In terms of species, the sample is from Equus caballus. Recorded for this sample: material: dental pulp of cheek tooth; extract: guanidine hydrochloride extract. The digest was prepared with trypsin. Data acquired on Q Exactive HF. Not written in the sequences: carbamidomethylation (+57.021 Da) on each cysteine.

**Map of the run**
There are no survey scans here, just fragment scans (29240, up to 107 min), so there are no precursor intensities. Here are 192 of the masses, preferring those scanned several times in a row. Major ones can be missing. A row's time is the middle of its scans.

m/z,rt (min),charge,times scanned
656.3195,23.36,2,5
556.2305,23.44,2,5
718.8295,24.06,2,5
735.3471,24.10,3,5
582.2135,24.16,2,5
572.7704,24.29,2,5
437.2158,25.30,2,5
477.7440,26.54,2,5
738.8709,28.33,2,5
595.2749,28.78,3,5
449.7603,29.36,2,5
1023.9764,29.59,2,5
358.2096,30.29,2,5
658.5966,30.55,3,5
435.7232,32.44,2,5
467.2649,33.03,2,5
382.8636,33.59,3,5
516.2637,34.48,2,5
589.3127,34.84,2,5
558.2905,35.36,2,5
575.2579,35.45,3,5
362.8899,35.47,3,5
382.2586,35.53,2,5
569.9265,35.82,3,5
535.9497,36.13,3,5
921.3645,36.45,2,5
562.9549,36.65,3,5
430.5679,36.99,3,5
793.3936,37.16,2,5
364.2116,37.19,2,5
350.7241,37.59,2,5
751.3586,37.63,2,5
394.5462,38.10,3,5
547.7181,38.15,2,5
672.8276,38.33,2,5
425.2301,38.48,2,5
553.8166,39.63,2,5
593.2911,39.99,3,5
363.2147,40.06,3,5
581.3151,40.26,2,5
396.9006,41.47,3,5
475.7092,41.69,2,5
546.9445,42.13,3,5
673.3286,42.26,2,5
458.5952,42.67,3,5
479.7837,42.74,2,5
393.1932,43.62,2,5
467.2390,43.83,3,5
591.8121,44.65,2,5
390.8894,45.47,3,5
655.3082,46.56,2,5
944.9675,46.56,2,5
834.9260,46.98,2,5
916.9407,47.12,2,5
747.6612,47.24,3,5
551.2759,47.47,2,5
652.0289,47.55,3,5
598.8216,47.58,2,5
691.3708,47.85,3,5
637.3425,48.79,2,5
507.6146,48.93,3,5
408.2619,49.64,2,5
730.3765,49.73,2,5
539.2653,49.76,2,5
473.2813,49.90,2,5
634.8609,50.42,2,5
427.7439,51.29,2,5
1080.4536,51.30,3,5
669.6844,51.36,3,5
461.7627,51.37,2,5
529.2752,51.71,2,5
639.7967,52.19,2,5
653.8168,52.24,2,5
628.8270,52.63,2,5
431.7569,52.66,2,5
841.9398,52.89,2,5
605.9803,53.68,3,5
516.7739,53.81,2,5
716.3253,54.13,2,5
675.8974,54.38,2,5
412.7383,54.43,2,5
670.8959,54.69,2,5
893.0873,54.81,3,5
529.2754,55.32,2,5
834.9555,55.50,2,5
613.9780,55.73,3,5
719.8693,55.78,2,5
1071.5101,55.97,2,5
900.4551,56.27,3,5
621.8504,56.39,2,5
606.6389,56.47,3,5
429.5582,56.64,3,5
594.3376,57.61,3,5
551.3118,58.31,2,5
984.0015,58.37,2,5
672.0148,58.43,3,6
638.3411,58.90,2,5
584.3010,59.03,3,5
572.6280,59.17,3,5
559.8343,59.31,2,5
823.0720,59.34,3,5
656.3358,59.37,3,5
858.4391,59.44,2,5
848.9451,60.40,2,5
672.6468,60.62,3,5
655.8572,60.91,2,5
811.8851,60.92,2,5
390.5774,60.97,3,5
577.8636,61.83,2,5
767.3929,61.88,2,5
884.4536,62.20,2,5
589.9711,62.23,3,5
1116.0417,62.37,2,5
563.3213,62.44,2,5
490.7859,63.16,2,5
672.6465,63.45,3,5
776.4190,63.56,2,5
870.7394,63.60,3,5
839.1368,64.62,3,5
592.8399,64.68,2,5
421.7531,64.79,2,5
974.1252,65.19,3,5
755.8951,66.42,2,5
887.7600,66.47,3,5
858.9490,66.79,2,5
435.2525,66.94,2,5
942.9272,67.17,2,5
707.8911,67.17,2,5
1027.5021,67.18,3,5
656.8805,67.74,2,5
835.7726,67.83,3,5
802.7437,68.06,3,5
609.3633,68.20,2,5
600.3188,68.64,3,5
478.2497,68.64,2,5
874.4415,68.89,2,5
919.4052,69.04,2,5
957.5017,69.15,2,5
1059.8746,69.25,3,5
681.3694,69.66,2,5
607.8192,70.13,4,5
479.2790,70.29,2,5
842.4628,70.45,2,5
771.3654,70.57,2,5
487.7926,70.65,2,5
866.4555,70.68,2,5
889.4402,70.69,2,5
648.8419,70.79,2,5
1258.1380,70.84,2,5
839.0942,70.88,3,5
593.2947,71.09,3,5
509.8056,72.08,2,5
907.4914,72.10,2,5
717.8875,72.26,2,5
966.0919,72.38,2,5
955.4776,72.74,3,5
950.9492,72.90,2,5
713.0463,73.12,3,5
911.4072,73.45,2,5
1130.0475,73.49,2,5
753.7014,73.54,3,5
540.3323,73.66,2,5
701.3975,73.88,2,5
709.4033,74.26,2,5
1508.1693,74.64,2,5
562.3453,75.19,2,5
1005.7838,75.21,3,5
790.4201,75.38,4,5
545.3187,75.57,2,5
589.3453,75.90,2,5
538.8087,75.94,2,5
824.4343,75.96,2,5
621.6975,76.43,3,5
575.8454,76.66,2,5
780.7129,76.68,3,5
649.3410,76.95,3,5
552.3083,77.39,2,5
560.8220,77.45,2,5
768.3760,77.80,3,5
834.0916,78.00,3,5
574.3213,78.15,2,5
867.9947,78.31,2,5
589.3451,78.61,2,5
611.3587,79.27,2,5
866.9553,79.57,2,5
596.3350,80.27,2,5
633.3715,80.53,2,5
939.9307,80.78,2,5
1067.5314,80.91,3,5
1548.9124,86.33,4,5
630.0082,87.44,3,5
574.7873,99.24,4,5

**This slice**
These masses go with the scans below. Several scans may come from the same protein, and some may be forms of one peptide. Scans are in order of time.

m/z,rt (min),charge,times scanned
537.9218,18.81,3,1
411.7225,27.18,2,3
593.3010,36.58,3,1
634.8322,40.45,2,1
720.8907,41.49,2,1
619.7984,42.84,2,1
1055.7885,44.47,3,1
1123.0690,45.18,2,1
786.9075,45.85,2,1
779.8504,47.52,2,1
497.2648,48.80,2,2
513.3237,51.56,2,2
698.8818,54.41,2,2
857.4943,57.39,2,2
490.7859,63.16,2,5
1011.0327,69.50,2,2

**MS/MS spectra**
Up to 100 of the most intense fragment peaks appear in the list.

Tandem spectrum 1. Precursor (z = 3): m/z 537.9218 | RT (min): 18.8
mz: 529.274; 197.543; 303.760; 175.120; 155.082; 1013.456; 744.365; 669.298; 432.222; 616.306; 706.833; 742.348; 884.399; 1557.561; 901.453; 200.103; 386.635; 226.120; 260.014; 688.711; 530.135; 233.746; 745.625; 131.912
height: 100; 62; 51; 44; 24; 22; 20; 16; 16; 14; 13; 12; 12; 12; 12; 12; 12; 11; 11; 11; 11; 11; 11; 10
Leading candidate: AGAGGERPGDQSPGAER
Match probability: 0.99
From: Periaxin (PRX, A0A3Q2I4C1)
Fragment matches: {"155.082": "int. PG", "175.120": "y1", "200.103": "b3", "226.120": "int. PGA", "432.222": "y4", "529.274": "y5", "616.306": "y6", "706.833": "y14++", "742.348": "y15++", "744.365": "y7"}

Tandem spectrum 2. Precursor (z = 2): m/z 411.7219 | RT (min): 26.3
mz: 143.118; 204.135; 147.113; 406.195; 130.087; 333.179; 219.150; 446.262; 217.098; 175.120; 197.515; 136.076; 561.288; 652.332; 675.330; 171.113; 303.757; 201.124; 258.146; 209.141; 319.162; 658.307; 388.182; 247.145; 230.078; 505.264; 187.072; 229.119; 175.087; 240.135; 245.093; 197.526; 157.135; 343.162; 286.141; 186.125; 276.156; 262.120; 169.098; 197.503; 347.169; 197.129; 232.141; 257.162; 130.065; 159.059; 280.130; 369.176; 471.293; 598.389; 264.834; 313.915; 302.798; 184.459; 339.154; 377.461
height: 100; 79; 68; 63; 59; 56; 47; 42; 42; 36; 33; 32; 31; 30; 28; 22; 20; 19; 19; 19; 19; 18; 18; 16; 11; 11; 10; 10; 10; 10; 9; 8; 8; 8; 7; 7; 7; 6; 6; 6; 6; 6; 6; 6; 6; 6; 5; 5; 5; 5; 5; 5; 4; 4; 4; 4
Leading candidate: AVFVSDGK
Match probability: 0.99
From: Coronin (CORO1A, F6Q6X3)
Fragment matches: {"130.087": "y1-NH3", "143.118": "a2", "147.113": "y1", "171.113": "b2", "186.125": "y2-H2O", "204.135": "y2", "219.150": "int. VF-CO", "247.145": "int. VF", "319.162": "y3", "388.182": "y4-H2O", "406.195": "y4", "505.264": "y5", "652.332": "y6"}
Further peaks fit a co-eluting peptide: FNDLGEK [z=2] - b2 262.120, y2 276.156, y3 333.179, y4 446.262, y5 561.288, y6 675.330

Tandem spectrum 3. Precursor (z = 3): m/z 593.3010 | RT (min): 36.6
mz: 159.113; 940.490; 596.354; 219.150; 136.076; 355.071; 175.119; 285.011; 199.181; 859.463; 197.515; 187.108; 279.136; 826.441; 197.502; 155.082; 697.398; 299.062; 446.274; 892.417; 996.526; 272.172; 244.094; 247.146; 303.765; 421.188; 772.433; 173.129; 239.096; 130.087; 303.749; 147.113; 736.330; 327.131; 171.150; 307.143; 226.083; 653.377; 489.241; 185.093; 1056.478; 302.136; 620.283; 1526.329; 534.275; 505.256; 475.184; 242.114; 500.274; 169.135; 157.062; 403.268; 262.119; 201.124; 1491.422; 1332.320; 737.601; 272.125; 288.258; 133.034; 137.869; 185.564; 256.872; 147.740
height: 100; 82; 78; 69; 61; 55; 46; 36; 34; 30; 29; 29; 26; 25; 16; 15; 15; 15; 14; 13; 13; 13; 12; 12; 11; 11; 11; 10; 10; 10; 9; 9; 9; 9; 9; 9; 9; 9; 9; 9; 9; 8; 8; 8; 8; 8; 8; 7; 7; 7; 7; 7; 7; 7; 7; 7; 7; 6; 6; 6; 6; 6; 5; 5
Leading candidate: SVDPGSPAAHSGLLAQDR
Match probability: 0.90
From: NHERF family PDZ scaffold protein 2 (NHERF2, A0A9L0TIZ2)
Fragment matches: {"159.113": "a2", "175.119": "y1", "187.108": "b2", "242.114": "int. PGS", "302.136": "b3", "489.241": "y4", "697.398": "y6-H2O", "772.433": "y7", "859.463": "y8", "996.526": "y9"}

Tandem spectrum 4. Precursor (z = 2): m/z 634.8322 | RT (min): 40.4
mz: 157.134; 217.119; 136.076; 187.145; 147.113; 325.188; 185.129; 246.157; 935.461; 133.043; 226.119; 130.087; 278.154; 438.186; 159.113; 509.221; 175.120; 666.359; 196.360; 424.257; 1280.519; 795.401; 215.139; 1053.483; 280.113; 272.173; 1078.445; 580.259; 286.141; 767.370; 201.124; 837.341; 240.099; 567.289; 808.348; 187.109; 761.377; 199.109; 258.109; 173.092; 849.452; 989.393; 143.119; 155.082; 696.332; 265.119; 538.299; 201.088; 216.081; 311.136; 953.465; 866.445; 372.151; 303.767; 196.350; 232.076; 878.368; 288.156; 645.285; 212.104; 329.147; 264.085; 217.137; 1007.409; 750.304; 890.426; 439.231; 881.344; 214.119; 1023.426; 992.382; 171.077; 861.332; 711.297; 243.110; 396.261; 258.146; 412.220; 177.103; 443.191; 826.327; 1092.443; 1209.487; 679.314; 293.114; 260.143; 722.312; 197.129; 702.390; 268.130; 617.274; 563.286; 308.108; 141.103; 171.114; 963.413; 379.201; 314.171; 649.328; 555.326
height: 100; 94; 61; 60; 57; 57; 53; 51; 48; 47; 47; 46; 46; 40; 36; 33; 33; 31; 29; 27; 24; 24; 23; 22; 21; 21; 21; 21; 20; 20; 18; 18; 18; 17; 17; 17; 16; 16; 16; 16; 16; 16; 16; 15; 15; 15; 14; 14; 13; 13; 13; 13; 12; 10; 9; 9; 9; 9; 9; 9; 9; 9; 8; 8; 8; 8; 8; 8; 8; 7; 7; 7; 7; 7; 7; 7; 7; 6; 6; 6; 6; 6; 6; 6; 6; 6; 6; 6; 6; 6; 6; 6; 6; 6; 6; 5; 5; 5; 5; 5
Leading candidate: VPQVNQEASVTP
Match probability: 0.99
From: GTP:AMP phosphotransferase AK3, mitochondrial (AK3, A0A5F5PGT1)
Fragment matches: {"197.129": "b2", "199.109": "y2-H2O", "217.119": "y2", "325.188": "b3", "396.261": "a4", "424.257": "b4", "538.299": "b5", "649.328": "b6-NH3", "666.359": "b6", "795.401": "b7", "866.445": "b8", "935.461": "b9-H2O", "953.465": "b9"}

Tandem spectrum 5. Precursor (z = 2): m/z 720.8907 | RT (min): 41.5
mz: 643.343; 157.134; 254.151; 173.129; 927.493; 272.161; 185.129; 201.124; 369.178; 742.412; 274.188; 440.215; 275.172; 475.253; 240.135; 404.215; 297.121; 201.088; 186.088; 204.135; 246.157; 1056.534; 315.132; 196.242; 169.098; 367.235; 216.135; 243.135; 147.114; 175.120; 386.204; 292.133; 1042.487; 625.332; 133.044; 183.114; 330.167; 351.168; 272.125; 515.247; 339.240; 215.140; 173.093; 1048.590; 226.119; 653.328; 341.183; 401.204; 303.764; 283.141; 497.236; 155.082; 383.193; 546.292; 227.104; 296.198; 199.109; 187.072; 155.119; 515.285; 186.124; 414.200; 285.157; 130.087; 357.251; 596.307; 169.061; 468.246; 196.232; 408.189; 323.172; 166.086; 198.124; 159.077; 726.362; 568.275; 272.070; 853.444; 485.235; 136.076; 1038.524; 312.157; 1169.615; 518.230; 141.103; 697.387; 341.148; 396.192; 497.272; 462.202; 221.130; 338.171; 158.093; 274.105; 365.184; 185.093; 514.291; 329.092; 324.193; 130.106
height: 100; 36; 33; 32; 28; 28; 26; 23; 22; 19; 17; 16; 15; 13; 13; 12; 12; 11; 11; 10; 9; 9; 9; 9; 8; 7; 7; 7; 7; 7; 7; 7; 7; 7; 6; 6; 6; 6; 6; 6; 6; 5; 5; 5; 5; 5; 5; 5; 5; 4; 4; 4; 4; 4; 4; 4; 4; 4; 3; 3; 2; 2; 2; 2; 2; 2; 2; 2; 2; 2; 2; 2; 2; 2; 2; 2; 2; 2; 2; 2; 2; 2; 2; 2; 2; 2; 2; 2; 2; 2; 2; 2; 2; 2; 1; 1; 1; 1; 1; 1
Leading candidate: ALSLEGQVPAAEAGK
Match probability: 0.99
From: Periaxin (PRX, A0A3Q2I4C1)
Fragment matches: {"130.087": "y1-NH3", "141.103": "int. PA-CO", "147.114": "y1", "157.134": "a2", "158.093": "int. GQ-CO", "159.077": "int. EG-CO", "169.061": "int. EG-H2O", "169.098": "int. PA", "173.093": "int. AE-CO", "173.129": "int. LS-CO", "183.114": "int. LS-H2O", "185.129": "b2", "186.088": "int. GQ", "186.124": "y2-H2O", "187.072": "int. EG", "201.088": "int. AE", "201.124": "int. LS", "204.135": "y2", "215.140": "int. LE-CO", "240.135": "int. PAA", "243.135": "int. LE", "254.151": "b3-H2O", "272.125": "int. AAE", "272.161": "b3", "275.172": "y3", "285.157": "int. GQV", "297.121": "int. EGQ-H2O", "312.157": "int. SLE-H2O", "315.132": "int. EGQ", "330.167": "int. SLE", "367.235": "b4-H2O", "369.178": "int. PAAE", "386.204": "y4-H2O", "404.215": "y4", "414.200": "int. EGQV", "440.215": "int. PAAEA", "475.253": "y5", "497.236": "int. PAAEAG", "514.291": "b5", "546.292": "y6", "625.332": "y7-H2O", "643.343": "y7", "742.412": "y8", "853.444": "y9-NH3", "927.493": "y10", "1038.524": "y11-H2O", "1056.534": "y11", "1169.615": "y12"}

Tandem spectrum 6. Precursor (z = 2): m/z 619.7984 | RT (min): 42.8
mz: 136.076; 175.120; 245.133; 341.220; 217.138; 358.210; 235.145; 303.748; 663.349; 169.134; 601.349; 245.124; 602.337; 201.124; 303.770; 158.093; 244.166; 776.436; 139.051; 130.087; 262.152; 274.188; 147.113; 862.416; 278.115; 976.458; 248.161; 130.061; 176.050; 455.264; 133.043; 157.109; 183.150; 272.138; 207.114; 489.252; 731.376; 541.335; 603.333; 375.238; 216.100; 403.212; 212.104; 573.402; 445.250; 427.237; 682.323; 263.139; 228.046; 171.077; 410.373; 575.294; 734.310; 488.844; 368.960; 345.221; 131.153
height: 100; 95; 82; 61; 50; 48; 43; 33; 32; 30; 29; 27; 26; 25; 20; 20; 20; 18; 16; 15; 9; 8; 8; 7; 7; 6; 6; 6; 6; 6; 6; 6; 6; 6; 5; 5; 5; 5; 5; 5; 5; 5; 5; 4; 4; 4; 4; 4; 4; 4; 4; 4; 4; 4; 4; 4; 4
Leading candidate: VYNMEFNPPK
Match probability: 0.99
From: GTP:AMP phosphotransferase AK3, mitochondrial (AK3, A0A5F5PGT1)
Fragment matches: {"130.087": "y1-NH3", "136.076": "imm. Y", "147.113": "y1", "235.145": "a2", "244.166": "y2", "245.133": "b2-H2O", "263.139": "b2", "341.220": "y3", "455.264": "y4", "602.337": "y5", "731.376": "y6", "862.416": "y7", "976.458": "y8"}

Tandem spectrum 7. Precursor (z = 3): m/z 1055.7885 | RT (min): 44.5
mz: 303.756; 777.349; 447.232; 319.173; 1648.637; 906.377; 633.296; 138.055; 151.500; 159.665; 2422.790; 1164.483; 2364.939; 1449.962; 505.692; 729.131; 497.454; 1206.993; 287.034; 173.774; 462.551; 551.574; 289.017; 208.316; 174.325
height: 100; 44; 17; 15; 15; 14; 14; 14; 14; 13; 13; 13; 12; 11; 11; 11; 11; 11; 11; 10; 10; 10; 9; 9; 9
Leading candidate: VGFSQSEAVPGEGSPSPEEEEEEGSGEGASGR with an M+1 precursor
Match probability: 0.60
From: Periaxin (PRX, A0A3Q2I4C1), if the peptide is right
Fragment matches: {"319.173": "y3", "447.232": "y5", "633.296": "y7", "777.349": "y9", "1164.483": "y12", "1206.993": "y25-NH3++"}

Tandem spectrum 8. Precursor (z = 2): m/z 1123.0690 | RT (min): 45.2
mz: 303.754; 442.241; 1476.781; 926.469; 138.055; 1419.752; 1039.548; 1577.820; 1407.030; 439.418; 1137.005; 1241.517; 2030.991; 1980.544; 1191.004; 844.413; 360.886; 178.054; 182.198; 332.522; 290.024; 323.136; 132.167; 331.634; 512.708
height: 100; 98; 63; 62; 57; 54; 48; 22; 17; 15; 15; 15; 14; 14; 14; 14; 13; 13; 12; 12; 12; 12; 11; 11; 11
Leading candidate: GAQGPP(+15.99)GSTGPP(+15.99)GLIGEQGIP(+15.99)GPR
Match probability: 0.30
From: Collagen alpha-3(VI) chain (COL6A3, A0A5F5PTP6), if the peptide is right
Fragment matches: {"442.241": "y4", "926.469": "y9", "1039.548": "y10", "1419.752": "y14", "1476.781": "y15", "1577.820": "y16"}

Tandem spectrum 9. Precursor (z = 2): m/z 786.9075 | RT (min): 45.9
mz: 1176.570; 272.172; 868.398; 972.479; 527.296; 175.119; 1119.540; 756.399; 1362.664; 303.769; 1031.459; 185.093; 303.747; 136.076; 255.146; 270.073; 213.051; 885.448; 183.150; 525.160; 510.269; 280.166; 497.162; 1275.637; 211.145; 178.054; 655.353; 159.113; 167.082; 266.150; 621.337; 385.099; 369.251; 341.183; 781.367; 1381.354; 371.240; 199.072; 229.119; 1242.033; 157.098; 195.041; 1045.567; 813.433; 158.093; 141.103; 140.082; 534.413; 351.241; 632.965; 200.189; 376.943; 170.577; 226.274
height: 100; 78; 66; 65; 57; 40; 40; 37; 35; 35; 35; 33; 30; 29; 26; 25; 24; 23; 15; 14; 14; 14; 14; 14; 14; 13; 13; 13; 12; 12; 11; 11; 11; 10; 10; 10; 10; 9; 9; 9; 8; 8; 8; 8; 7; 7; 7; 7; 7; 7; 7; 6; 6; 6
Leading candidate: LPSVGFSETGAPGPTR
Match probability: 0.98
From: Periaxin (PRX, A0A3Q2I4C1)
Fragment matches: {"157.098": "int. VG", "158.093": "y1-NH3", "167.082": "int. PS-H2O", "175.119": "y1", "183.150": "a2", "185.093": "int. PS", "211.145": "b2", "280.166": "b3-H2O", "341.183": "int. PSVG", "510.269": "y5-NH3", "527.296": "y5", "655.353": "y7", "756.399": "y8", "885.448": "y9", "972.479": "y10", "1119.540": "y11", "1176.570": "y12", "1275.637": "y13", "1362.664": "y14"}

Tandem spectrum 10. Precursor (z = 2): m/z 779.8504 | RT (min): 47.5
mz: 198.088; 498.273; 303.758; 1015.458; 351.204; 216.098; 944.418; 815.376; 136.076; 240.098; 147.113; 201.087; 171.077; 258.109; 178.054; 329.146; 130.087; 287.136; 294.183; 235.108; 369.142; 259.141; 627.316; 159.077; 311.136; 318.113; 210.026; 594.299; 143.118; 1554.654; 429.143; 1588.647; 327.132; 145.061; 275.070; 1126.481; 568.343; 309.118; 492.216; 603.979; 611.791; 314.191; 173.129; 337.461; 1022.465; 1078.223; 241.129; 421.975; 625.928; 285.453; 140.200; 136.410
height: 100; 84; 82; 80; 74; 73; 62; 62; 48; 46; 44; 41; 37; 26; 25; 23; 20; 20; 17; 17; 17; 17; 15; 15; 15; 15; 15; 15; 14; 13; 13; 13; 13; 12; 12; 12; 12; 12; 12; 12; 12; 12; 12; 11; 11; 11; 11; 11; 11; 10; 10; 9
Leading candidate: ASGAEQAEGMEFGFK
Match probability: 0.99
From: Periaxin (PRX, A0A3Q2I4C1)
Fragment matches: {"130.087": "y1-NH3", "145.061": "int. SG", "147.113": "y1", "159.077": "b2", "198.088": "b3-H2O", "201.087": "int. AE", "216.098": "b3", "240.098": "int. EQ-H2O", "258.109": "int. EQ", "259.141": "a4", "287.136": "b4", "294.183": "y2", "311.136": "int. AEQ-H2O", "318.113": "int. EGM", "329.146": "int. AEQ", "351.204": "y3", "498.273": "y4", "627.316": "y5", "815.376": "y7", "944.418": "y8", "1015.458": "y9", "1126.481": "y10-NH3"}

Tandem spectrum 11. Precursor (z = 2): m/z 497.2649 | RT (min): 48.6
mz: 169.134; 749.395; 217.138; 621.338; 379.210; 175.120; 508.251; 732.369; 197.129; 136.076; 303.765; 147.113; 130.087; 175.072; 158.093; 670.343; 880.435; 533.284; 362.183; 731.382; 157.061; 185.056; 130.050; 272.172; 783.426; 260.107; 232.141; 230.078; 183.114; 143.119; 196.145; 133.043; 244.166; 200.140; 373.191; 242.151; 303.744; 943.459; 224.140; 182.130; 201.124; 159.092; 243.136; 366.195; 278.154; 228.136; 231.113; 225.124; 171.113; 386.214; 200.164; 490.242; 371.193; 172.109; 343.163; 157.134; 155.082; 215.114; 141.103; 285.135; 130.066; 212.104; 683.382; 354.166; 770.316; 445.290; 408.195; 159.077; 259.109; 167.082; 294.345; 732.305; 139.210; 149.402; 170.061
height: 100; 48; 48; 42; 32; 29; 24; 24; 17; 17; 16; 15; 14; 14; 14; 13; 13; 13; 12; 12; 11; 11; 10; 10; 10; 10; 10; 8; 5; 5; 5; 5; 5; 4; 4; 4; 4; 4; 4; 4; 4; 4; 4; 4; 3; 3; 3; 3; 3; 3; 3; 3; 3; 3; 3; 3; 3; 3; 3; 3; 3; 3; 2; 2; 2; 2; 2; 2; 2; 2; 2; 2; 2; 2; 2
Leading candidate: LMQLEFGR
Match probability: 0.99
From: Collagen alpha-3(VI) chain (COL6A3, A0A5F5PTP6)
Fragment matches: {"158.093": "y1-NH3", "175.120": "y1", "215.114": "y2-NH3", "217.138": "a2", "225.124": "int. LE-H2O", "232.141": "y2", "242.151": "int. QL", "243.136": "int. LE", "260.107": "int. MQ", "362.183": "y3-NH3", "366.195": "y6-H2O++", "371.193": "int. QLE", "373.191": "b3", "379.210": "y3", "490.242": "y4-H2O", "508.251": "y4", "621.338": "y5", "731.382": "y6-H2O", "732.369": "y6-NH3", "749.395": "y6", "880.435": "y7"}
Further peaks fit a co-eluting peptide: DSDNLCLHFNPR [z=3] - y2 272.172, y3 386.214, y4 533.284, y5 670.343, y6 783.426, y7 943.459

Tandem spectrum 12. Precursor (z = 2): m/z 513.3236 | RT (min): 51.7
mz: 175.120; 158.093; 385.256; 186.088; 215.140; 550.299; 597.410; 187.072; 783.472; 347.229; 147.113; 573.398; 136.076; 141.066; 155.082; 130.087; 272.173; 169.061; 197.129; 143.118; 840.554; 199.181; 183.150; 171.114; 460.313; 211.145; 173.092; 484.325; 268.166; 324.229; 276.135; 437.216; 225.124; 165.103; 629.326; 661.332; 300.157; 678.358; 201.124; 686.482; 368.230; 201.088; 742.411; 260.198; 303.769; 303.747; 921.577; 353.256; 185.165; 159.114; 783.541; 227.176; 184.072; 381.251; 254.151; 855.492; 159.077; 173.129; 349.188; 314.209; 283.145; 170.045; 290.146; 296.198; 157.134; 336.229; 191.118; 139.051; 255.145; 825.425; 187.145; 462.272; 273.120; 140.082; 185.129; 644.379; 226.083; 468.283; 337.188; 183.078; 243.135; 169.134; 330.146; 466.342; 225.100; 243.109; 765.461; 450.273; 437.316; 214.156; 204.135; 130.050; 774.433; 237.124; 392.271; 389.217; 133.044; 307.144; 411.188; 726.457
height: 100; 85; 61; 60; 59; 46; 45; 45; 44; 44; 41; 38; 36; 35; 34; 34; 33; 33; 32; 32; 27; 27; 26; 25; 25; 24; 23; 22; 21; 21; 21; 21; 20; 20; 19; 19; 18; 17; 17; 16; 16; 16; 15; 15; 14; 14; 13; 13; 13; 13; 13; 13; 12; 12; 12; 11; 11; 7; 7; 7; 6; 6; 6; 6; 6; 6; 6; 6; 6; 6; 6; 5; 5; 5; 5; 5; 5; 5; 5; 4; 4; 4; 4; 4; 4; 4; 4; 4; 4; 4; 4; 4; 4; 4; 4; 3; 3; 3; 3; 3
Leading candidate: NAGPLLISLK
Match probability: 0.99
From: Coronin (CORO1A, F6Q6X3)
Fragment matches: {"130.087": "y1-NH3", "147.113": "y1", "158.093": "a2", "169.061": "b2-NH3", "186.088": "b2", "225.100": "b3-H2O", "226.083": "b3-NH3", "243.109": "b3", "260.198": "y2", "268.166": "int. GPL", "296.198": "int. LIS-H2O", "314.209": "int. LIS", "324.229": "int. PLL", "347.229": "y3", "381.251": "int. GPLL", "392.271": "y7++", "437.316": "int. PLLI", "460.313": "y4", "573.398": "y5", "686.482": "y6", "783.541": "y7", "840.554": "y8"}

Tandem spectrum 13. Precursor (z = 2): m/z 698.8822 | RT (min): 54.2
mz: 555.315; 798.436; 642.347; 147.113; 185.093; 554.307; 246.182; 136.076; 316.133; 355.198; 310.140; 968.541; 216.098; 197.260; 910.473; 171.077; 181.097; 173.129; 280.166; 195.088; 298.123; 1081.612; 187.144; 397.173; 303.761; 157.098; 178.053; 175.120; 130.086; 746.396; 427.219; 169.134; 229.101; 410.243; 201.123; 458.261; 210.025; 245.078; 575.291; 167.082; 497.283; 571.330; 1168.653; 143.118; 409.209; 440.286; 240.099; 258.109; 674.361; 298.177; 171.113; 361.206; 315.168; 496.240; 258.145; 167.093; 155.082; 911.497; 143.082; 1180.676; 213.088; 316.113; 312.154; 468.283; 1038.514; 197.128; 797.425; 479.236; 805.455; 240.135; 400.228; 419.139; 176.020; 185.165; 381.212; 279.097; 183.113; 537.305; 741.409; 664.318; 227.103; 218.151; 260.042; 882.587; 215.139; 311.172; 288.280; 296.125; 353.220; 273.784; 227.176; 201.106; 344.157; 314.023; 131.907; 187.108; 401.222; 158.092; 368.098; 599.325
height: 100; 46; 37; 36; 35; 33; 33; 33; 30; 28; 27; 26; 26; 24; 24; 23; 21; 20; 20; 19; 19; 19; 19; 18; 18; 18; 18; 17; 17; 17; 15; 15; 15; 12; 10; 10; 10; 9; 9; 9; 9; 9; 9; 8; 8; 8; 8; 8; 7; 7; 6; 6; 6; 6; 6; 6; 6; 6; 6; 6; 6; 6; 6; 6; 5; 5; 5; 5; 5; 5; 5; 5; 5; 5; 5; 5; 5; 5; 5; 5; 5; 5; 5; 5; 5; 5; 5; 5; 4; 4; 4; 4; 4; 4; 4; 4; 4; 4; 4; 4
Leading candidate: MPSLGIGVSPPDVK
Match probability: 0.99
From: Periaxin (PRX, A0A3Q2I4C1)
Fragment matches: {"130.086": "y1-NH3", "147.113": "y1", "201.106": "a2", "229.101": "b2", "240.135": "int. SLG-H2O", "246.182": "y2", "258.145": "int. SLG", "280.166": "int. PSL-H2O", "298.123": "b3-H2O", "298.177": "int. PSL", "310.140": "int. PPD", "312.154": "int. PDV", "316.133": "b3", "355.198": "int. PSLG", "361.206": "y3", "381.212": "int. VSPP", "397.173": "int. SPPD", "409.209": "int. PPDV", "458.261": "y4", "468.283": "int. PSLGI", "537.305": "y5-H2O", "555.315": "y5", "571.330": "a6", "599.325": "b6", "642.347": "y6", "741.409": "y7", "798.436": "y8", "968.541": "y10", "1168.653": "y12"}

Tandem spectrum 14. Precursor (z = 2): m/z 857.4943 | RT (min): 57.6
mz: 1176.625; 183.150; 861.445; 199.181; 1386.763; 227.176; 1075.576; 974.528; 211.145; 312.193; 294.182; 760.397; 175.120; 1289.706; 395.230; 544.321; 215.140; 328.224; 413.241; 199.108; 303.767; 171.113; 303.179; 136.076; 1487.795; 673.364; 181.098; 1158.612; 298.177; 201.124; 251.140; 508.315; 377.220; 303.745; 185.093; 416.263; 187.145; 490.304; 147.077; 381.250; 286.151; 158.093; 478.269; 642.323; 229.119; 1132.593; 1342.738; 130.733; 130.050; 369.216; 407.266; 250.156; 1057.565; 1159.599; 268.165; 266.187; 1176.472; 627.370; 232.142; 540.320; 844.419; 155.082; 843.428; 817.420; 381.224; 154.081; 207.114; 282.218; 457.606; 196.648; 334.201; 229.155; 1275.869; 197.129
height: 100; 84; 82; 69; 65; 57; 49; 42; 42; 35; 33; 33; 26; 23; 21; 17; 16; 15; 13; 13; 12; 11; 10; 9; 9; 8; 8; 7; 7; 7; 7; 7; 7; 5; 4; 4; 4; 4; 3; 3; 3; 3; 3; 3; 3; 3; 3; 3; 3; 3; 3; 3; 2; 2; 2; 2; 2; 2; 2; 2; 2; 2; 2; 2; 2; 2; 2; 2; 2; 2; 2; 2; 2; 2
Leading candidate: LLTPITTLTSEQIQR
Match probability: 0.99
From: Collagen alpha-3(VI) chain (COL6A3, A0A5F5PTP6)
Fragment matches: {"158.093": "y1-NH3", "171.113": "int. TP-CO", "175.120": "y1", "181.098": "int. TP-H2O", "183.150": "int. PI-CO", "187.145": "int. LT-CO", "197.129": "int. LT-H2O", "199.108": "int. TP", "199.181": "a2", "211.145": "int. PI", "215.140": "int. LT", "227.176": "b2", "286.151": "y2-NH3", "294.182": "int. LTP-H2O", "303.179": "y2", "312.193": "int. LTP", "328.224": "b3", "407.266": "b4-H2O", "413.241": "int. TPIT", "416.263": "y3", "544.321": "y4", "627.370": "int. PITTLT", "673.364": "y5", "760.397": "y6", "843.428": "y7-H2O", "844.419": "y7-NH3", "861.445": "y7", "974.528": "y8", "1057.565": "y9-H2O", "1075.576": "y9", "1158.612": "y10-H2O", "1159.599": "y10-NH3", "1176.625": "y10", "1289.706": "y11", "1386.763": "y12"}

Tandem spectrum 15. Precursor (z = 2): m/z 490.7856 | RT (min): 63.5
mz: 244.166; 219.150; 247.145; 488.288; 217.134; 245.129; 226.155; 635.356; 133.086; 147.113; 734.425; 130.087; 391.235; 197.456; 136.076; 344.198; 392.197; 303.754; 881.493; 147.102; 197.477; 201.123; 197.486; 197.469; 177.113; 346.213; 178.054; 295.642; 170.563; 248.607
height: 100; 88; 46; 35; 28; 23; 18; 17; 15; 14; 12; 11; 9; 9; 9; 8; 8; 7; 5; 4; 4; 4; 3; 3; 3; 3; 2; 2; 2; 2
Leading candidate: VFVFPFPK
Match probability: 0.99
From: Fetuin B (FETUB, F6RRV1)
Fragment matches: {"130.087": "y1-NH3", "147.113": "y1", "217.134": "int. FP-CO", "219.150": "a2", "226.155": "y2-H2O", "244.166": "y2", "245.129": "int. FP", "247.145": "b2", "344.198": "int. VFP", "346.213": "b3", "391.235": "y3", "392.197": "int. FPF", "488.288": "y4", "635.356": "y5", "734.425": "y6", "881.493": "y7"}

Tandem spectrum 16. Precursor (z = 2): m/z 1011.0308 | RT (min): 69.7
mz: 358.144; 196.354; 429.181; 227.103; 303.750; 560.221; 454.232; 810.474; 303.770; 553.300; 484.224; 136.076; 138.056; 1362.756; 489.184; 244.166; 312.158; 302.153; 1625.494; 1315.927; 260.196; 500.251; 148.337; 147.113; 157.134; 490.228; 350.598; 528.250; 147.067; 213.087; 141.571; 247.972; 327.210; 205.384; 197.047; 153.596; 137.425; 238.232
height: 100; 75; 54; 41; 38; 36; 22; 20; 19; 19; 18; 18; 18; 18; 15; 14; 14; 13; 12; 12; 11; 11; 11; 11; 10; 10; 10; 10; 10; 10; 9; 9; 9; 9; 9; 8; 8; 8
Leading candidate: MPEMAVPDVQLPEVQLPK
Match probability: 0.90
From: Periaxin (PRX, A0A3Q2I4C1)
Fragment matches: {"147.113": "y1", "244.166": "y2", "302.153": "int. MAV", "312.158": "int. VPD", "358.144": "b3", "429.181": "int. PEMA", "454.232": "int. PEVQ", "489.184": "b4", "528.250": "int. PEMAV", "553.300": "int. PDVQL", "560.221": "b5", "810.474": "y7", "1362.756": "y12"}

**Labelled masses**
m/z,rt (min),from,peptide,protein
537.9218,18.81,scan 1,AGAGGERPGDQSPGAER,PRX
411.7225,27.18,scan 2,AVFVSDGK,CORO1A
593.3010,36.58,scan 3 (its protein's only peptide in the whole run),SVDPGSPAAHSGLLAQDR,NHERF2 (rests on one peptide)
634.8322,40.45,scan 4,VPQVNQEASVTP,AK3
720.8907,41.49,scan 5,ALSLEGQVPAAEAGK,PRX
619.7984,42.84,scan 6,VYNMEFNPPK,AK3
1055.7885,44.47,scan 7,VGFSQSEAVPGEGSPSPEEEEEEGSGEGASGR with an M+1 precursor (uncertain),"PRX, if the peptide is right"
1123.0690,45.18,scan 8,GAQGPP(+15.99)GSTGPP(+15.99)GLIGEQGIP(+15.99)GPR (only a guess),"COL6A3, if the peptide is right"
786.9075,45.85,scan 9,LPSVGFSETGAPGPTR,PRX
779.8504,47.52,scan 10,ASGAEQAEGMEFGFK,PRX
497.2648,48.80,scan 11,LMQLEFGR,COL6A3
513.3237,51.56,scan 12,NAGPLLISLK,CORO1A
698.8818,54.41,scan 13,MPSLGIGVSPPDVK,PRX
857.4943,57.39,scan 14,LLTPITTLTSEQIQR,COL6A3
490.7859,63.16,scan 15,VFVFPFPK,FETUB
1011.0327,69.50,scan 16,MPEMAVPDVQLPEVQLPK,PRX

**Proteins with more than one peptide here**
- Scans 1, 5, 9, 10, 13 and 16: 6 peptides of Periaxin (PRX, A0A3Q2I4C1). These scans cover residues 428-441, 656-673, 746-760, 824-838, 1212-1228 and 1393-1408 of its 1417 residues. Scan 7 may belong here too.
- Scans 2 and 12: 2 peptides of Coronin (CORO1A, F6Q6X3). These scans cover residues 226-233 and 349-358 of its 426 residues.
- Scans 4 and 6: 2 peptides of GTP:AMP phosphotransferase AK3, mitochondrial (AK3, A0A5F5PGT1). These scans cover residues 137-146 and 246-257 of its 257 residues.
- Scans 11 and 14: 2 peptides of Collagen alpha-3(VI) chain (COL6A3, A0A5F5PTP6). These scans cover residues 1510-1524 and 2097-2104 of its 3273 residues. Scan 8 may belong here too.